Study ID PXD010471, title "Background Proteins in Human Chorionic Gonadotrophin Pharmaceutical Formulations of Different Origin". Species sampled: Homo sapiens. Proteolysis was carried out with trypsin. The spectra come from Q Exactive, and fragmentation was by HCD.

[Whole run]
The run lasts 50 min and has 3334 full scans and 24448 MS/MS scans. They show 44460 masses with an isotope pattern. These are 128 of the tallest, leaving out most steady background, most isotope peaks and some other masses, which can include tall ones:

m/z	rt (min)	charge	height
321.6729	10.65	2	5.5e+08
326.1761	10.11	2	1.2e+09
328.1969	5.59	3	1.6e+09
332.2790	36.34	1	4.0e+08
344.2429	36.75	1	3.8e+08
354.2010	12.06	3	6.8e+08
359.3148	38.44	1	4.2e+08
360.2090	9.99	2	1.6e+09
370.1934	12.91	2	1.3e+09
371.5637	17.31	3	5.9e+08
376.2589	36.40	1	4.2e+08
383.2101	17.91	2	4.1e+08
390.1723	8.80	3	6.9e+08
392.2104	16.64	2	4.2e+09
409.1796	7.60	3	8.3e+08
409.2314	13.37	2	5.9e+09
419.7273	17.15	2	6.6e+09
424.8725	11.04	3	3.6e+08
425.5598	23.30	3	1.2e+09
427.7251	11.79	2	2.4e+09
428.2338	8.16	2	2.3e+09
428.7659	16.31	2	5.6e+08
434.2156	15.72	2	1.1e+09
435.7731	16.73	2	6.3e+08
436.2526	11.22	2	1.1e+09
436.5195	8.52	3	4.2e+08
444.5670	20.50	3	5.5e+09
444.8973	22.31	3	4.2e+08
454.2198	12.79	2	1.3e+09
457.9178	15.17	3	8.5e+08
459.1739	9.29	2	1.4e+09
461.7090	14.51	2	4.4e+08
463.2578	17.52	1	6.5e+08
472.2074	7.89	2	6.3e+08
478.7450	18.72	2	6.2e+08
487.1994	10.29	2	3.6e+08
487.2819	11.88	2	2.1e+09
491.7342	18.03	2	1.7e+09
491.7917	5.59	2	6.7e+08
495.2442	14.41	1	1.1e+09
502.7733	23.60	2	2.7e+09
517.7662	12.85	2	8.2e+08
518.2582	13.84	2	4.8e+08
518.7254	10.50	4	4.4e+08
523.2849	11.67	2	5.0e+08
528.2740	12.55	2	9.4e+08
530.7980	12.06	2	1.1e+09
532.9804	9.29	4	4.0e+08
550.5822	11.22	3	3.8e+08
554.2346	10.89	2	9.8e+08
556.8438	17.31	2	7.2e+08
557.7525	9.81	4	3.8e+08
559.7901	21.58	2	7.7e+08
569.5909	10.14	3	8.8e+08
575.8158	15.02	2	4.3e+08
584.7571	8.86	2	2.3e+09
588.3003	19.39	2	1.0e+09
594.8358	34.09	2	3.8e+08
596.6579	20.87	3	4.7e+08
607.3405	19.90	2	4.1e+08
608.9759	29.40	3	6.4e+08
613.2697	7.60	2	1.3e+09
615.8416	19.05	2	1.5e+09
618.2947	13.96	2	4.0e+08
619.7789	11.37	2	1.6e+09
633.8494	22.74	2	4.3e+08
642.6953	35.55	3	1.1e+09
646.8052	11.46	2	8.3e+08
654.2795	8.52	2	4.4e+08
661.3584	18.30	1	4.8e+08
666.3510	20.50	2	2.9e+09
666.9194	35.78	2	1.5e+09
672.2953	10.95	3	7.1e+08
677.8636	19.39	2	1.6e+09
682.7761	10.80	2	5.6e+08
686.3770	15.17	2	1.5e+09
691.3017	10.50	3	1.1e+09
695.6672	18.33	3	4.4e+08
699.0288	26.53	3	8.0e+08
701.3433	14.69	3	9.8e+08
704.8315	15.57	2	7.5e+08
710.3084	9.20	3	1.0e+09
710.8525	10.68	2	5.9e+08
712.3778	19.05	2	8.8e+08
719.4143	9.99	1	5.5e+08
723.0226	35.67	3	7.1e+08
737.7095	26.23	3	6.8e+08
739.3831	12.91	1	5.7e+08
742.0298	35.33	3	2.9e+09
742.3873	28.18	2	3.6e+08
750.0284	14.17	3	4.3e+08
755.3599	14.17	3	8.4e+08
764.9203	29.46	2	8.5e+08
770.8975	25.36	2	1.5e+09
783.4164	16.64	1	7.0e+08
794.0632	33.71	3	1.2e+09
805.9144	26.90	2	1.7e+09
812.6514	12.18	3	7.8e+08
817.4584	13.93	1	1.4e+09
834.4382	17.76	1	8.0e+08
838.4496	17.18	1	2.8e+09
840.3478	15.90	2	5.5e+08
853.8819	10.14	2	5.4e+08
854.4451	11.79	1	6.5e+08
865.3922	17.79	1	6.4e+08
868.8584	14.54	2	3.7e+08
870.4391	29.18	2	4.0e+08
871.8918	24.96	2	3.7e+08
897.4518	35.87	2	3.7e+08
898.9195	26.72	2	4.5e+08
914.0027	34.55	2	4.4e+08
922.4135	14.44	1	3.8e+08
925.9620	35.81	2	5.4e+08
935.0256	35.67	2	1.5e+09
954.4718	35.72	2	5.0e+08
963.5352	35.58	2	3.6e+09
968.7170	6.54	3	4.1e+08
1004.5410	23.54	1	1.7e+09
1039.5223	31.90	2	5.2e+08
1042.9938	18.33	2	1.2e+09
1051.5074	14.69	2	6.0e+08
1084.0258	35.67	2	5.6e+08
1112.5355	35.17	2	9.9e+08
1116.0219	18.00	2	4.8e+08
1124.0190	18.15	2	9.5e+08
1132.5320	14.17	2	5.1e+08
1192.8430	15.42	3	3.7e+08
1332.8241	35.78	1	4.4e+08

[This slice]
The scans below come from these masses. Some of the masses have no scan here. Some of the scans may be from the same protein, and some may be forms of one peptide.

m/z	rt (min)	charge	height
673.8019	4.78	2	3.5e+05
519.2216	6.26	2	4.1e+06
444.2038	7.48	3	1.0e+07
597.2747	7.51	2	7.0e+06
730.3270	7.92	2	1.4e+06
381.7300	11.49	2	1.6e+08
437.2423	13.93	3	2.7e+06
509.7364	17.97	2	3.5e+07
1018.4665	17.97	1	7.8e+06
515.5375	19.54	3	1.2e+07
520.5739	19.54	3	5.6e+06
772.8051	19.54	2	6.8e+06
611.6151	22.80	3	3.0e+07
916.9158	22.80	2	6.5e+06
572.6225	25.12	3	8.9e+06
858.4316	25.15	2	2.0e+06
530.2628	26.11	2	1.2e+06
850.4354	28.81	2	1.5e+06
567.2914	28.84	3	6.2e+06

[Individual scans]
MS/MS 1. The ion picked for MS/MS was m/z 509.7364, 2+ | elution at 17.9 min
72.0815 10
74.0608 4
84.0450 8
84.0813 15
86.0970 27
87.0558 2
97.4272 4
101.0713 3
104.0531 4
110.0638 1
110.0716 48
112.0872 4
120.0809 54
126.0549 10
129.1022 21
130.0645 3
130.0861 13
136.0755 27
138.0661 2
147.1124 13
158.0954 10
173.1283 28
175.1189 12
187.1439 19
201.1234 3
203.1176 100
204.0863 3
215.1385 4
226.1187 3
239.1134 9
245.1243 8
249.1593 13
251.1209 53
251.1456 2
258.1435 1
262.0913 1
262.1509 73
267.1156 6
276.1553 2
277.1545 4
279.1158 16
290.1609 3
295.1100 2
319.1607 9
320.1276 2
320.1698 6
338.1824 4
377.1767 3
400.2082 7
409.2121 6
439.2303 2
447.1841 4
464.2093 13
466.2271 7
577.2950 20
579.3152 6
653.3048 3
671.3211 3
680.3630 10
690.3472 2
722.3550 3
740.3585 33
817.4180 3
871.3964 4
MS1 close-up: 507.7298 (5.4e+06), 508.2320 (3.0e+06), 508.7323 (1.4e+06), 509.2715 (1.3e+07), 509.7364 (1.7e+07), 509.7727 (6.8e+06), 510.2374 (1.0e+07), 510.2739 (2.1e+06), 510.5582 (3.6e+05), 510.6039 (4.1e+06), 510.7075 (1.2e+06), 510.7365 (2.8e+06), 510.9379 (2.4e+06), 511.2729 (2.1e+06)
Peak assignments:
mz,ion
175.1189,y1
262.1509,y2
377.1767,y3
464.2093,y4
577.2950,y5
740.3585,y6
871.3964,y7
279.1158,b2
245.1243,y2-NH3
447.1841,y4-NH3
251.1209,a2
173.1283,internal-LS-CO
201.1234,internal-LS
249.1593,internal-YL-CO
267.1156,internal-MY-CO
277.1545,internal-YL
295.1100,internal-MY
86.0970,imm(L/I)
104.0531,imm(M)
112.0872,imm(R-NH3)
120.0809,imm(F)
136.0755,imm(Y)
Likeliest peptide: FMYLSDSR, probability 0.99

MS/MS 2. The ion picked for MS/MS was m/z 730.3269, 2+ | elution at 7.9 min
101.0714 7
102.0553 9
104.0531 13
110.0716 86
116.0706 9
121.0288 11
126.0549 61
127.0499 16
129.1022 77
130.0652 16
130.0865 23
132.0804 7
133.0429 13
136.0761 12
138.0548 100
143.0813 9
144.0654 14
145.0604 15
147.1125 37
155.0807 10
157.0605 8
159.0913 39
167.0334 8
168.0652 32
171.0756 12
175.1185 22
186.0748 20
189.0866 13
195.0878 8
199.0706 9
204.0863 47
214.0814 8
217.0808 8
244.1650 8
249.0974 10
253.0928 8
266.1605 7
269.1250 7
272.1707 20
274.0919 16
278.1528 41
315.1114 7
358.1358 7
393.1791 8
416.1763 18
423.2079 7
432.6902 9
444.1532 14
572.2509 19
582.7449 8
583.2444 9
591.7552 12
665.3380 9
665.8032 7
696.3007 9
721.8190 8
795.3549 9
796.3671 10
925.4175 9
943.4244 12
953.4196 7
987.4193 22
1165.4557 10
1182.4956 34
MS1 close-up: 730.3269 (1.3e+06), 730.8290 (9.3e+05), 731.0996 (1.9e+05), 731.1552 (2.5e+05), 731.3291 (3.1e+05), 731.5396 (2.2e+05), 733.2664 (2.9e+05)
Peak assignments:
mz,ion
147.1125,y1
278.1528,y2
393.1791,y3
665.8032,y11++
423.2079,b3
665.3380,b5
953.4196,b8
1182.4956,b10
591.7552,b10++
129.1022,y1-H2O
130.0865,y1-NH3
249.0974,b2-H2O
432.6902,b7-H2O++
1165.4557,b10-NH3
582.7449,b10-H2O++
583.2444,b10-NH3++
102.0553,a1
358.1358,internal-GAND
104.0531,imm(M)
110.0716,imm(H)
133.0429,imm(C(cam))
Likeliest peptide: EHRLEC(+57.02)GANDMK, probability 0.99

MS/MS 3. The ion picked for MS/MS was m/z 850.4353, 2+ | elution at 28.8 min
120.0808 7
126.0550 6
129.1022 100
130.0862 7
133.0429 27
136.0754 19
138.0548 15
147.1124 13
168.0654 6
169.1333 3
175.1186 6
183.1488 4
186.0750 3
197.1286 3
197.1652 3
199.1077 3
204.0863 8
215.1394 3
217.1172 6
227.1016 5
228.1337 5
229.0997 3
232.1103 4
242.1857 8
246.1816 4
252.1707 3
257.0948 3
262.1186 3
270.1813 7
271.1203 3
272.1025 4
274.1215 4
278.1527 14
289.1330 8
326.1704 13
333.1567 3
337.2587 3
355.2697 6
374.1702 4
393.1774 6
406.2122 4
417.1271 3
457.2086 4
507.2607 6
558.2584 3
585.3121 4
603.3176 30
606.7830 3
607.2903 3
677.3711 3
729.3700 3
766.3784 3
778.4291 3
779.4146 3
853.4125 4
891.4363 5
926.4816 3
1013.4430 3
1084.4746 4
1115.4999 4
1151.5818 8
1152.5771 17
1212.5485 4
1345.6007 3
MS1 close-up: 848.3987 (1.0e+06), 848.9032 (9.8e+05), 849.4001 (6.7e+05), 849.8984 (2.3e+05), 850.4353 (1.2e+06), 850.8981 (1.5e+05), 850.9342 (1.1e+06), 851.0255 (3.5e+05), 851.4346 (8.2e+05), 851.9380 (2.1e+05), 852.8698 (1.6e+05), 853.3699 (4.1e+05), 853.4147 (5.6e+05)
Peak assignments:
mz,ion
147.1124,y1
278.1527,y2
393.1774,y3
603.3176,y5
766.3784,y6
853.4125,y7
1013.4430,y8
1084.4746,y9
1345.6007,y11
242.1857,b2
355.2697,b3
129.1022,y1-H2O
130.0862,y1-NH3
585.3121,y5-H2O
337.2587,b3-H2O
326.1704,internal-PLD
333.1567,internal-NFA
457.2086,internal-PLDM
120.0808,imm(F)
133.0429,imm(C(cam))
136.0754,imm(Y)
Likeliest peptide: IKINFAC(+57.02)SYPLDMK, probability 0.99

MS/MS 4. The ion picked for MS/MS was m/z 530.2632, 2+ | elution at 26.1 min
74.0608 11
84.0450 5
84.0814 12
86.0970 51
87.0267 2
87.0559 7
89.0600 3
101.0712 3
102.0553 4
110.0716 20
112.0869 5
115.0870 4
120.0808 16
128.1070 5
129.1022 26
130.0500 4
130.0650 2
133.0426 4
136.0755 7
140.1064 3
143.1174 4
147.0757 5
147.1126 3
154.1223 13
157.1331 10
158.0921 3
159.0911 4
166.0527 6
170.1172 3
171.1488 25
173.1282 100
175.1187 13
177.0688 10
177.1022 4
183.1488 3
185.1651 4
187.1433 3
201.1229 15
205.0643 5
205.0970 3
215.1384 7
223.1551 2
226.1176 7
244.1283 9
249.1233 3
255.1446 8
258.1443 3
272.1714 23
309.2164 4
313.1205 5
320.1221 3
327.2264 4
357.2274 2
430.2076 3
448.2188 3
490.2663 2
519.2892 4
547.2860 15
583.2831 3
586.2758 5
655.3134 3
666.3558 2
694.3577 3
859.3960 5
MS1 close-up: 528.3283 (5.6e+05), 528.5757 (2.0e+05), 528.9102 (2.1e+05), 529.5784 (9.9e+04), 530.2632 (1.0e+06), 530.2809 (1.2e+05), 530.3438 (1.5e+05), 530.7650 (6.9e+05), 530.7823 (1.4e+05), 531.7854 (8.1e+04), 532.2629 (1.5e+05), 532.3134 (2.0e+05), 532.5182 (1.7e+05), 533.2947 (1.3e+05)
Peak assignments:
mz,ion
166.0527,y1
313.1205,y2
655.3134,y5
859.3960,y7
430.2076,y7++
201.1229,b2
258.1443,b3
102.0553,y1-CH4SO
249.1233,y2-CH4SO
173.1282,a2
320.1221,internal-GFD
448.2188,internal-GFDK
490.2663,internal-FDKV
84.0814,imm(K-NH3)
86.0970,imm(L/I)
120.0808,imm(F)
Likeliest peptide: SLGFDKVFM(+15.99), probability 0.40

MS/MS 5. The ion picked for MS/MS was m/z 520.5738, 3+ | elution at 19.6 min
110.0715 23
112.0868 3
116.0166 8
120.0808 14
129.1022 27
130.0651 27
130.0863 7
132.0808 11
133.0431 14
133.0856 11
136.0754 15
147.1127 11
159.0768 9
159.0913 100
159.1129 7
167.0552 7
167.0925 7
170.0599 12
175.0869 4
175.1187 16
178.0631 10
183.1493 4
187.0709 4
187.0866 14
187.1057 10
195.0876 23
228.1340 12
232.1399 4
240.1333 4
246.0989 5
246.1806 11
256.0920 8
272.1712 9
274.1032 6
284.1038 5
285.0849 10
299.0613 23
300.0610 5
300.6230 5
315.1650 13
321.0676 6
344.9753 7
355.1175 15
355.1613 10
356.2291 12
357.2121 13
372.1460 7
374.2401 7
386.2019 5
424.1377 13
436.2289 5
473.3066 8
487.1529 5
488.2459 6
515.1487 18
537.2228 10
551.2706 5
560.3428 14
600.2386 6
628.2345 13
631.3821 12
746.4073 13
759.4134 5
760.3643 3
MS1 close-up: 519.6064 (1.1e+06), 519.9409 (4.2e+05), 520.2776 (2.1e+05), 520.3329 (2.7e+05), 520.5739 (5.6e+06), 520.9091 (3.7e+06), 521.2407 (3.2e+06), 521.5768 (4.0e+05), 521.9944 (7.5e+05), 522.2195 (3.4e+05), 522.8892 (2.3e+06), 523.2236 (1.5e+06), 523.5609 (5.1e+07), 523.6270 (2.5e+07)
Peak assignments:
mz,ion
147.1127,y1
246.1806,y2
374.2401,y3
473.3066,y4
560.3428,y5
631.3821,y6
746.4073,y7
195.0876,b2
355.1175,b3
178.0631,b3++
515.1487,b4
628.2345,b5
129.1022,y1-H2O
130.0863,y1-NH3
356.2291,y3-H2O
357.2121,y3-NH3
167.0925,a2
487.1529,a4
600.2386,a5
159.0768,internal-AS
159.1129,internal-SV-CO
187.0709,internal-DA
187.1057,internal-SV
228.1340,internal-VQ
256.0920,internal-DAS-H2O
274.1032,internal-DAS
315.1650,internal-SVQ
321.0676,internal-C(+57.02)C(+57.02)
386.2019,internal-ASVQ
110.0715,imm(H)
133.0431,imm(C(cam))
159.0913,imm(W)
Likeliest peptide: GHC(+57.02)C(+57.02)LWDASVQVK, probability 0.99

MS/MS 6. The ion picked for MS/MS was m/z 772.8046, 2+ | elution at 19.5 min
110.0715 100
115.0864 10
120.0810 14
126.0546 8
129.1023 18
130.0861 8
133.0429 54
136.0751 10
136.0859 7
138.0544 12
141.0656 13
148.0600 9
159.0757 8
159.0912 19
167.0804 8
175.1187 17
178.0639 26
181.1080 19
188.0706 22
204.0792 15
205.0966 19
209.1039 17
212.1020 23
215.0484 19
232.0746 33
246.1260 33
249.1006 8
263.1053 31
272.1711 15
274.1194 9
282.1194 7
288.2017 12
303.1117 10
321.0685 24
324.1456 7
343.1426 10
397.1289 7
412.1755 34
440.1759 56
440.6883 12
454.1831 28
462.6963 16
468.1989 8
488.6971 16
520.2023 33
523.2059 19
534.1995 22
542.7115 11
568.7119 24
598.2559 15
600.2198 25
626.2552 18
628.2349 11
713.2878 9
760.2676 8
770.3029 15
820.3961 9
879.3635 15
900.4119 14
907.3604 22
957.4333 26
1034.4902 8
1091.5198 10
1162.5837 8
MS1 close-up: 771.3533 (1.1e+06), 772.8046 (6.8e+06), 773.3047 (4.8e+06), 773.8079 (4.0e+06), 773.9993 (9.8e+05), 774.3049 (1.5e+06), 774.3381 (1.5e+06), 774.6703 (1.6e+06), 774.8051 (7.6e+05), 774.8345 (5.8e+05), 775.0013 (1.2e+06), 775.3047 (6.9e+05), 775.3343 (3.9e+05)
Peak assignments:
mz,ion
205.0966,y1
232.0746,b2
303.1117,b3
626.2552,b5
713.2878,b6
770.3029,b7
907.3604,b8
454.1831,b8++
534.1995,b9++
204.0792,a2
598.2559,a5
879.3635,a8
282.1194,internal-SGH
468.1989,internal-HWSG
110.0715,imm(H)
133.0429,imm(C(cam))
159.0912,imm(W)
Likeliest peptide: AC(+57.02)AHWSGHC(+57.02)C(+57.02)LW, probability 0.99

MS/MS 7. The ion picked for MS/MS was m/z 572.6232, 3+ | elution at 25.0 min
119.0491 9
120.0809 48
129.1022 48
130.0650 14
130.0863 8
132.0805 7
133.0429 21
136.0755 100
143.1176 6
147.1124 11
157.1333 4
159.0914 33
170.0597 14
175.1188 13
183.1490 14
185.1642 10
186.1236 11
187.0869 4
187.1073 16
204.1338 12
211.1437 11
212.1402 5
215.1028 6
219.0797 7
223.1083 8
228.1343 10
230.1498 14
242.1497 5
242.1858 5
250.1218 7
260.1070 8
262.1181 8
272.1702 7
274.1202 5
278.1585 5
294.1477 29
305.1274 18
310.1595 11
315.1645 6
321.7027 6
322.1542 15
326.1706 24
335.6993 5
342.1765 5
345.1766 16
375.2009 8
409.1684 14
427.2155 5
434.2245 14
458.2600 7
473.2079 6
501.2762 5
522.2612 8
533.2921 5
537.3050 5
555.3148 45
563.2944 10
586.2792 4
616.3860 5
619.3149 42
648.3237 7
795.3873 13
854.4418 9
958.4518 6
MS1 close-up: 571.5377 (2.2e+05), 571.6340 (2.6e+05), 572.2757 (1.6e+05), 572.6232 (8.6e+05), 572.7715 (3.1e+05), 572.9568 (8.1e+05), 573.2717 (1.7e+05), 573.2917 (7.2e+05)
Against scan 3, this peptide measures about 15.99 Da heavier. Recurring here: scan 3's b2 and y1. Moved by the same mass: that scan's y2 to 294.1477, y3 to 409.1684, y5 to 619.3149.
Peak assignments:
mz,ion
147.1124,y1
294.1477,y2
409.1684,y3
522.2612,y4
619.3149,y5
310.1595,y5++
242.1858,b2
616.3860,b5
129.1022,y1-H2O
130.0863,y1-NH3
230.1498,y2-CH4SO
345.1766,y3-CH4SO
458.2600,y4-CH4SO
555.3148,y5-CH4SO
278.1585,y5-CH4SO++
335.6993,b6-NH3++
326.1706,internal-PLD
375.2009,internal-INF
473.2079,internal-PLDM(+15.99)
120.0809,imm(F)
133.0429,imm(C(cam))
136.0755,imm(Y)
Likeliest peptide: IKINFAC(+57.02)SYPLDM(+15.99)K, probability 0.99

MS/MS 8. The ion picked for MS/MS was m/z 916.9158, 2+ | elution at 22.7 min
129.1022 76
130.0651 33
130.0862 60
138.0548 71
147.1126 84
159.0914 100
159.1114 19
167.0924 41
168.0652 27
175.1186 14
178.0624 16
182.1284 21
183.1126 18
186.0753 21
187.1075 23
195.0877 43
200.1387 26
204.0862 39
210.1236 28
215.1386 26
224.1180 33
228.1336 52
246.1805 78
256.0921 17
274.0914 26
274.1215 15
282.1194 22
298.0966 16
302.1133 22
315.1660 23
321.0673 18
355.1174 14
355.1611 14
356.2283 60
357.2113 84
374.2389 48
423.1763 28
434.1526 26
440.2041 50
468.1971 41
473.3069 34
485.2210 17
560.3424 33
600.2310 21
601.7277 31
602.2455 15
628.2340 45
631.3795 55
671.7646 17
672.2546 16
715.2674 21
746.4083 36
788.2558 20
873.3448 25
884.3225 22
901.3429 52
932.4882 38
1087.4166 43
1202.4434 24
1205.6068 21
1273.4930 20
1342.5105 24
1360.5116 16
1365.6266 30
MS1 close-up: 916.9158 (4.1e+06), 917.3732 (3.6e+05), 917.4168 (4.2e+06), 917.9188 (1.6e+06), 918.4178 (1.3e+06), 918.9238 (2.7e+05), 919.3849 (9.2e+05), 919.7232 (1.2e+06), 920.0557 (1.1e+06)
Against scan 5, the neutral mass is about 273.12 Da heavier. Shared peaks include scan 5's y1, y2, y3, y4, y5, y6 and y7. Moved by the same mass: that scan's b2 to 468.1971 (b4 here), b3 to 628.2340 (b5 here), b4 to 788.2558 (b6 here), b5 to 901.3429 (b7 here).
Peak assignments:
mz,ion
147.1126,y1
246.1805,y2
374.2389,y3
473.3069,y4
560.3424,y5
631.3795,y6
746.4083,y7
932.4882,y8
1205.6068,y10
1365.6266,y11
274.1215,b2
468.1971,b4
628.2340,b5
788.2558,b6
901.3429,b7
1087.4166,b8
1202.4434,b9
601.7277,b9++
1273.4930,b10
1360.5116,b11
129.1022,y1-H2O
130.0862,y1-NH3
356.2283,y3-H2O
357.2113,y3-NH3
1342.5105,b11-H2O
671.7646,b11-H2O++
440.2041,a4
600.2310,a5
873.3448,a7
159.1114,internal-SV-CO
167.0924,internal-GH-CO
187.1075,internal-SV
195.0877,internal-GH
200.1387,internal-VQ-CO
228.1336,internal-VQ
282.1194,internal-SGH
298.0966,internal-HC(+57.02)
302.1133,internal-WD
315.1660,internal-SVQ
321.0673,internal-C(+57.02)C(+57.02)
355.1174,internal-GHC(+57.02)
434.1526,internal-C(+57.02)C(+57.02)L
159.0914,imm(W)
Likeliest peptide: WSGHC(+57.02)C(+57.02)LWDASVQVK, probability 0.99

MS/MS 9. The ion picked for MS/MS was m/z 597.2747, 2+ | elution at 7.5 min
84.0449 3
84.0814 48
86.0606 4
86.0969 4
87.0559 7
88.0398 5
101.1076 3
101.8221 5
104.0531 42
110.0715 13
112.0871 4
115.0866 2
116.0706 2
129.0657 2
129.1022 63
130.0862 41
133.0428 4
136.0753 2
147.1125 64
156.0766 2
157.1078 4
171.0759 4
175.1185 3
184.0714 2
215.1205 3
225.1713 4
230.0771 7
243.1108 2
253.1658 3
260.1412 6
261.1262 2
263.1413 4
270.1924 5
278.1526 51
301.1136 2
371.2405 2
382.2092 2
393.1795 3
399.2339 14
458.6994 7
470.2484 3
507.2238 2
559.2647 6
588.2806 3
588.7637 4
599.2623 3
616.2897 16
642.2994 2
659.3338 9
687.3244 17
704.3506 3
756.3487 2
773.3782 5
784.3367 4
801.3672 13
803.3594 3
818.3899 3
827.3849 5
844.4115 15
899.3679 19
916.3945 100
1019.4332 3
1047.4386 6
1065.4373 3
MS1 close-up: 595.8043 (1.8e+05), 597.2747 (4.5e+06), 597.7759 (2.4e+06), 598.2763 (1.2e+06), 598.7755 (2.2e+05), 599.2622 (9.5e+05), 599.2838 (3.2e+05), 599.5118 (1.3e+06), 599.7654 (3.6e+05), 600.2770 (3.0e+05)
Against scan 2, this peptide measures about 266.10 Da lighter. Recurring here: that scan's y1, y2 and y3. Moved by the same mass, divided by the ion's charge: scan 2's b5 to 399.2339 (b3 here), b8 to 687.3244 (b6 here), b10 to 916.3945 (b8 here), b10++ to 458.6994 (b8++ here).
Peak assignments:
mz,ion
147.1125,y1
278.1526,y2
393.1795,y3
507.2238,y4
270.1924,b2
399.2339,b3
559.2647,b4
616.2897,b5
687.3244,b6
801.3672,b7
916.3945,b8
458.6994,b8++
1047.4386,b9
129.1022,y1-H2O
130.0862,y1-NH3
260.1412,y2-H2O
261.1262,y2-NH3
1019.4332,y9-H2O
253.1658,b2-NH3
382.2092,b3-NH3
599.2623,b5-NH3
784.3367,b7-NH3
899.3679,b8-NH3
371.2405,a3
659.3338,a6
588.7637,parent-NH3++
129.0657,internal-GA
230.0771,internal-ND
243.1108,internal-GAN
301.1136,internal-AND
84.0449,imm(E-H2O)
84.0814,imm(K-NH3)
86.0969,imm(L/I)
87.0559,imm(N)
88.0398,imm(D)
101.1076,imm(K)
104.0531,imm(M)
112.0871,imm(R-NH3)
133.0428,imm(C(cam))
Likeliest peptide: RLEC(+57.02)GANDMK, probability 0.99

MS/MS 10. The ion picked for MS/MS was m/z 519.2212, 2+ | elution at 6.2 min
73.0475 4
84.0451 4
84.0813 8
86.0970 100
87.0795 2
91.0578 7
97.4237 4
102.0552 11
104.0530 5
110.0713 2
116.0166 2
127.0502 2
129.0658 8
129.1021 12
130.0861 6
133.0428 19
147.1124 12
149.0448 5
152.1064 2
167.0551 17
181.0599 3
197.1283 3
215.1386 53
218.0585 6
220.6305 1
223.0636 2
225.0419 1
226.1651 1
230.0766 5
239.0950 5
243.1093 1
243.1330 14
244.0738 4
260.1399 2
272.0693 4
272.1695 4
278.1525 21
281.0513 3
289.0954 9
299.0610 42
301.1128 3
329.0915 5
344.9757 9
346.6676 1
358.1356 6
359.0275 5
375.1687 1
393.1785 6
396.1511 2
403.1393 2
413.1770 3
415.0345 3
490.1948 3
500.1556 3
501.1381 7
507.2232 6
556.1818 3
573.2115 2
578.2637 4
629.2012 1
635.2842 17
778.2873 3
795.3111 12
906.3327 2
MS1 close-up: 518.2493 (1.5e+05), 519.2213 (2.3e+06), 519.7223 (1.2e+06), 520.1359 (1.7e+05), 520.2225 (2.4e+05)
Relative to scan 9, this peptide measures about 156.11 Da lighter. Shared peaks include that scan's y1, y2, y3 and y4. Moved by the same mass: scan 9's b3 to 243.1330 (b2 here).
Peak assignments:
mz,ion
147.1124,y1
278.1525,y2
393.1785,y3
507.2232,y4
578.2637,y5
635.2842,y6
795.3111,y7
243.1330,b2
129.1021,y1-H2O
130.0861,y1-NH3
260.1399,y2-H2O
490.1948,y4-NH3
778.2873,y7-NH3
906.3327,y8-H2O
215.1386,a2
375.1687,a3
129.0658,internal-GA
218.0585,internal-C(+57.02)G
230.0766,internal-ND
243.1093,internal-GAN
289.0954,internal-C(+57.02)GA
301.1128,internal-AND
358.1356,internal-GAND
403.1393,internal-C(+57.02)GAN
84.0451,imm(E-H2O)
84.0813,imm(K-NH3)
86.0970,imm(L/I)
102.0552,imm(E)
104.0530,imm(M)
133.0428,imm(C(cam))
Likeliest peptide: LEC(+57.02)GANDMK, probability 0.99

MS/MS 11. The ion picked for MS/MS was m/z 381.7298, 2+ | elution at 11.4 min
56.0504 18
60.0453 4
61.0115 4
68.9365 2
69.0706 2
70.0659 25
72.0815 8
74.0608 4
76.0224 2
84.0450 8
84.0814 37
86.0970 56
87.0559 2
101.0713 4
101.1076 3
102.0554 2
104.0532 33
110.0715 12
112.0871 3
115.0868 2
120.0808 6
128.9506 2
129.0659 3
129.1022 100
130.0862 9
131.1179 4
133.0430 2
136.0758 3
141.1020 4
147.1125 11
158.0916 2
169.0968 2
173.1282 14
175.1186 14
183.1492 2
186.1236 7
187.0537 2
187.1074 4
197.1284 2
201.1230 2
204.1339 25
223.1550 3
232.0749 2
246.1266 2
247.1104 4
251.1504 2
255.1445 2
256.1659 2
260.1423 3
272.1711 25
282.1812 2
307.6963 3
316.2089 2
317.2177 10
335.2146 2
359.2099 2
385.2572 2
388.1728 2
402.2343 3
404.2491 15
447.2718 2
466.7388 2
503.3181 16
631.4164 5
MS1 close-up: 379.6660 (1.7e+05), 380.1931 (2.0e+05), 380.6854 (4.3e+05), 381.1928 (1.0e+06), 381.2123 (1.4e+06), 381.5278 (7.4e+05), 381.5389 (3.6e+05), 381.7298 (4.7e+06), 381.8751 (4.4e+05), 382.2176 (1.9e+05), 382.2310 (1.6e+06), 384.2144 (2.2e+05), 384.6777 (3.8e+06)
Peak assignments:
mz,ion
147.1125,y1
204.1339,y2
317.2177,y3
404.2491,y4
503.3181,y5
631.4164,y6
316.2089,y6++
260.1423,b2
359.2099,b3
129.1022,y1-H2O
130.0862,y1-NH3
186.1236,y2-H2O
187.1074,y2-NH3
307.6963,y6-NH3++
60.0453,imm(S)
72.0815,imm(V)
84.0814,imm(K-NH3)
86.0970,imm(L/I)
101.1076,imm(K)
104.0532,imm(M)
Likeliest peptide: MKVSLGK, probability 0.99

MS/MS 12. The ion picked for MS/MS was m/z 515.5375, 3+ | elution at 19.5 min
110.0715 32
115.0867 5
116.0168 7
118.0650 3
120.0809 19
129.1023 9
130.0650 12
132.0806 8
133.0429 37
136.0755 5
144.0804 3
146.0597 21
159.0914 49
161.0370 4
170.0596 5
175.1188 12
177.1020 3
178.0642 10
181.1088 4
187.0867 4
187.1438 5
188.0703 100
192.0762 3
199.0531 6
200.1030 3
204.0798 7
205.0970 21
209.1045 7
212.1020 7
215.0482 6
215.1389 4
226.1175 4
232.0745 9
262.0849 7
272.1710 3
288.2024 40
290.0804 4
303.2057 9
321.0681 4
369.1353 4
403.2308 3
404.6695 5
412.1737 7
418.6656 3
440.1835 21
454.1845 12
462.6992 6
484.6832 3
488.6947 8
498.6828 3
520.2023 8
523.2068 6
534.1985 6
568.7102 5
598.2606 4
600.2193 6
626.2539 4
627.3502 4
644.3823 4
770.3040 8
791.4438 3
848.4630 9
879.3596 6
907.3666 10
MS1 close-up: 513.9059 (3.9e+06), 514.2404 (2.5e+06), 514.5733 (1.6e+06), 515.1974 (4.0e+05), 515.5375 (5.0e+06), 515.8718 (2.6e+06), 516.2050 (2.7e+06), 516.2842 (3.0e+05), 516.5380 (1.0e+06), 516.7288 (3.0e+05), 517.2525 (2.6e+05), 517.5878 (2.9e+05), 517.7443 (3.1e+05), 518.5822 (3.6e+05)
The same neutral mass as scan 6, at another charge and at about the same time. The peaks in common include that scan's b2, b5, b7, b8, b8++, b9++ and y1.
Peak assignments:
mz,ion
205.0970,y1
232.0745,b2
626.2539,b5
770.3040,b7
907.3666,b8
454.1845,b8++
534.1985,b9++
187.0867,y1-H2O
204.0798,a2
369.1353,internal-C(+57.02)AH
110.0715,imm(H)
133.0429,imm(C(cam))
159.0914,imm(W)
Likeliest peptide: AC(+57.02)AHWSGHC(+57.02)C(+57.02)LW, probability 0.85

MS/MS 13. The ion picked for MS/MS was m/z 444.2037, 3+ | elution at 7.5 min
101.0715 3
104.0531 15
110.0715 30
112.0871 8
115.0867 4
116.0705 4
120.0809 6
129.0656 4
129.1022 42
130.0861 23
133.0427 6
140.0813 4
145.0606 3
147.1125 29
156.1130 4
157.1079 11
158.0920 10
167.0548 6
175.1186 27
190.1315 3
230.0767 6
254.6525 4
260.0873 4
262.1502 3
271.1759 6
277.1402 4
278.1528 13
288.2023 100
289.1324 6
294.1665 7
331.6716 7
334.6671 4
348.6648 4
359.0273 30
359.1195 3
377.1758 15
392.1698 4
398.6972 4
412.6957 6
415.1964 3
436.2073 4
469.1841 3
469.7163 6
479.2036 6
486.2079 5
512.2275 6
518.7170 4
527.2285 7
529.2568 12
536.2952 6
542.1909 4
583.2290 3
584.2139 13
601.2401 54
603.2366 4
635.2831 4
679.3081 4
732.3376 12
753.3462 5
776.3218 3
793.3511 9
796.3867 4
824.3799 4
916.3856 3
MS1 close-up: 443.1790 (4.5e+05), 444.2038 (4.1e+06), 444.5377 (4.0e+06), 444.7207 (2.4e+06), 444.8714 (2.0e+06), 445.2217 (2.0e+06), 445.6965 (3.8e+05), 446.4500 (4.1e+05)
Relative to scan 2, this peptide measures about 129.05 Da lighter. Recurring here: scan 2's y1 and y2. Moved by the same mass, divided by the ion's charge: scan 2's b3 to 294.1665 (b2 here), b5 to 536.2952 (b4 here), b8 to 824.3799 (b7 here), b10++ to 527.2285 (b9++ here).
Peak assignments:
mz,ion
147.1125,y1
278.1528,y2
635.2831,y6
294.1665,b2
536.2952,b4
348.6648,b5++
753.3462,b6
377.1758,b6++
824.3799,b7
412.6957,b7++
469.7163,b8++
527.2285,b9++
129.1022,y1-H2O
130.0861,y1-NH3
277.1402,b2-NH3
518.7170,b9-NH3++
796.3867,a7
104.0531,imm(M)
110.0715,imm(H)
112.0871,imm(R-NH3)
133.0427,imm(C(cam))
Likeliest peptide: HRLEC(+57.02)GANDMK, probability 0.99

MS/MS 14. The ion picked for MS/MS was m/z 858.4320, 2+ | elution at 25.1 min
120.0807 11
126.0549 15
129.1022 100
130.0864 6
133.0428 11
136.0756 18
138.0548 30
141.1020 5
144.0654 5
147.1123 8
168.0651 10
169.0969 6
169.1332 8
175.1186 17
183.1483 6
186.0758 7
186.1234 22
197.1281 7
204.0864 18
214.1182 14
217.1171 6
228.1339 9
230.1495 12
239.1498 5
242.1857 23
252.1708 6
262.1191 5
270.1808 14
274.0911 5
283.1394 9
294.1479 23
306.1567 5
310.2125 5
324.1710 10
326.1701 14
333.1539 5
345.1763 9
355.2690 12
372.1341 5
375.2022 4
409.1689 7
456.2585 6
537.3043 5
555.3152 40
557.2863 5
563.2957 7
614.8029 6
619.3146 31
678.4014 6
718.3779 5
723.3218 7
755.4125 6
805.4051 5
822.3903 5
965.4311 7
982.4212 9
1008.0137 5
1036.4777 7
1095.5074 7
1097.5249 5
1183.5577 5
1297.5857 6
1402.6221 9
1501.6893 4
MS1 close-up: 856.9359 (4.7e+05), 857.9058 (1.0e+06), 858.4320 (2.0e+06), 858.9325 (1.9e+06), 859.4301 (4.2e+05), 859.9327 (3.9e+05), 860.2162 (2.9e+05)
The same neutral mass as scan 7, in a different charge state and at about the same time. Shared peaks include that scan's b2, y1, y2, y3 and y5.
Peak assignments:
mz,ion
147.1123,y1
294.1479,y2
409.1689,y3
619.3146,y5
242.1857,b2
355.2690,b3
1097.5249,b9
129.1022,y1-H2O
130.0864,y1-NH3
230.1495,y2-CH4SO
345.1763,y3-CH4SO
555.3152,y5-CH4SO
718.3779,y6-CH4SO
805.4051,y7-CH4SO
965.4311,y8-CH4SO
1036.4777,y9-CH4SO
1297.5857,y11-CH4SO
326.1701,internal-PLD
333.1539,internal-NFA
375.2022,internal-INF
120.0807,imm(F)
133.0428,imm(C(cam))
136.0756,imm(Y)
Likeliest peptide: IKINFAC(+57.02)SYPLDM(+15.99)K, probability 0.80

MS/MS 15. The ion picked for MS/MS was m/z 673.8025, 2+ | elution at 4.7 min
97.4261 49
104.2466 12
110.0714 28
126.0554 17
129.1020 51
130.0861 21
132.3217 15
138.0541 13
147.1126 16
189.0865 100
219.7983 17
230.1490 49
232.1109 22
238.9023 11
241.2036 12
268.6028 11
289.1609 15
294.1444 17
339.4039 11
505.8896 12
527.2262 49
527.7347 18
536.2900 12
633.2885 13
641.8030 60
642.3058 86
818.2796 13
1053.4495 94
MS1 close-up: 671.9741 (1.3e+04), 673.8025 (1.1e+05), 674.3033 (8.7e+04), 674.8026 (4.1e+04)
Relative to scan 13, the neutral mass is about 16.00 Da heavier. Recurring here: scan 13's b4, b9++ and y1.
Peak assignments:
mz,ion
147.1126,y1
294.1444,y2
536.2900,b4
1053.4495,b9
527.2262,b9++
129.1020,y1-H2O
130.0861,y1-NH3
230.1490,y2-CH4SO
110.0714,imm(H)
Likeliest peptide: HRLEC(+57.02)GANDM(+15.99)K, probability 0.60

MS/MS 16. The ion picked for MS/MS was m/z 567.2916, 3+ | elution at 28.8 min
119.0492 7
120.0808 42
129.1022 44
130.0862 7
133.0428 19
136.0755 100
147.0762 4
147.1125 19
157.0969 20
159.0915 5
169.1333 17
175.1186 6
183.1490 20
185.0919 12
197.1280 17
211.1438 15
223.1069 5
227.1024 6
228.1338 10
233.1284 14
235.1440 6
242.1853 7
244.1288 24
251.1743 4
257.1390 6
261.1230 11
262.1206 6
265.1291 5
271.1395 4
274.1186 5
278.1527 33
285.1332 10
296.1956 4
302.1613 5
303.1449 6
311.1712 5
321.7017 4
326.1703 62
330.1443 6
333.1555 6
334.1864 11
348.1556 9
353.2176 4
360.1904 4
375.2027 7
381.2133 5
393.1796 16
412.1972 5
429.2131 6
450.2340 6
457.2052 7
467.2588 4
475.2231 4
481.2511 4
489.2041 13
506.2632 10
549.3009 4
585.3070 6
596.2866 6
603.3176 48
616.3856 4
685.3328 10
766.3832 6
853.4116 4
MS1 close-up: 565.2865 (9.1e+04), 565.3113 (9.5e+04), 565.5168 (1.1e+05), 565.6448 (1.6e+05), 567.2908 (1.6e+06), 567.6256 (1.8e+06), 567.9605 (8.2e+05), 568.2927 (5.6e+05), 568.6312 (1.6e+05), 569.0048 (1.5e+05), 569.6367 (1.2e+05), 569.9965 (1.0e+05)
The same neutral mass as scan 3, in a different charge state and at about the same time. Recurring here: that scan's b2, y1, y2, y3, y5, y6 and y7.
Peak assignments:
mz,ion
147.1125,y1
278.1527,y2
393.1796,y3
506.2632,y4
603.3176,y5
302.1613,y5++
766.3832,y6
853.4116,y7
242.1853,b2
616.3856,b5
129.1022,y1-H2O
130.0862,y1-NH3
261.1230,y2-NH3
585.3070,y5-H2O
169.1333,b3-H2O++
183.1490,internal-PL-CO
211.1438,internal-PL
228.1338,internal-IN
262.1206,internal-NF
326.1703,internal-PLD
330.1443,internal-SYP-H2O
333.1555,internal-NFA
348.1556,internal-SYP
375.2027,internal-INF
120.0808,imm(F)
133.0428,imm(C(cam))
136.0755,imm(Y)
Likeliest peptide: IKINFAC(+57.02)SYPLDMK, probability 0.99

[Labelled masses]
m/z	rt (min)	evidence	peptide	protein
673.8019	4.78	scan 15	HRLEC(+57.02)GANDM(+15.99)K (uncertain)	UMOD, if the peptide is right
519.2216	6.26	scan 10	LEC(+57.02)GANDMK	UMOD
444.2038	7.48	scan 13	HRLEC(+57.02)GANDMK	UMOD
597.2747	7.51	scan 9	RLEC(+57.02)GANDMK	UMOD
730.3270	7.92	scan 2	EHRLEC(+57.02)GANDMK	UMOD
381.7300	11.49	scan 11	MKVSLGK	UMOD
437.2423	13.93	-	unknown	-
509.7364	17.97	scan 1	FMYLSDSR	UMOD
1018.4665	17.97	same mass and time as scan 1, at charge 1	FMYLSDSR	UMOD
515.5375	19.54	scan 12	AC(+57.02)AHWSGHC(+57.02)C(+57.02)LW	UMOD
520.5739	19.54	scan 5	GHC(+57.02)C(+57.02)LWDASVQVK	UMOD
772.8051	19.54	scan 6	AC(+57.02)AHWSGHC(+57.02)C(+57.02)LW	UMOD
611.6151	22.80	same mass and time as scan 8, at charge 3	WSGHC(+57.02)C(+57.02)LWDASVQVK	UMOD
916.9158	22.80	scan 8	WSGHC(+57.02)C(+57.02)LWDASVQVK	UMOD
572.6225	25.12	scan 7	IKINFAC(+57.02)SYPLDM(+15.99)K	UMOD
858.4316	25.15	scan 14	IKINFAC(+57.02)SYPLDM(+15.99)K (uncertain)	UMOD, if the peptide is right
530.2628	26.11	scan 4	SLGFDKVFM(+15.99) (only a guess)	UMOD, if the peptide is right
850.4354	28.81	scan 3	IKINFAC(+57.02)SYPLDMK	UMOD
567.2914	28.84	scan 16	IKINFAC(+57.02)SYPLDMK	UMOD

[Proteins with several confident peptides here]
- Scans 1, 2, 3, 5, 6, 7, 8, 9, 10, 11, 12, 13 and 16: 10 peptides of Uromodulin (UMOD, P07911). These scans cover residues 247-265, 330-346, 358-365 and 419-432 of its 640 residues. Scans 4, 14 and 15 may belong here too.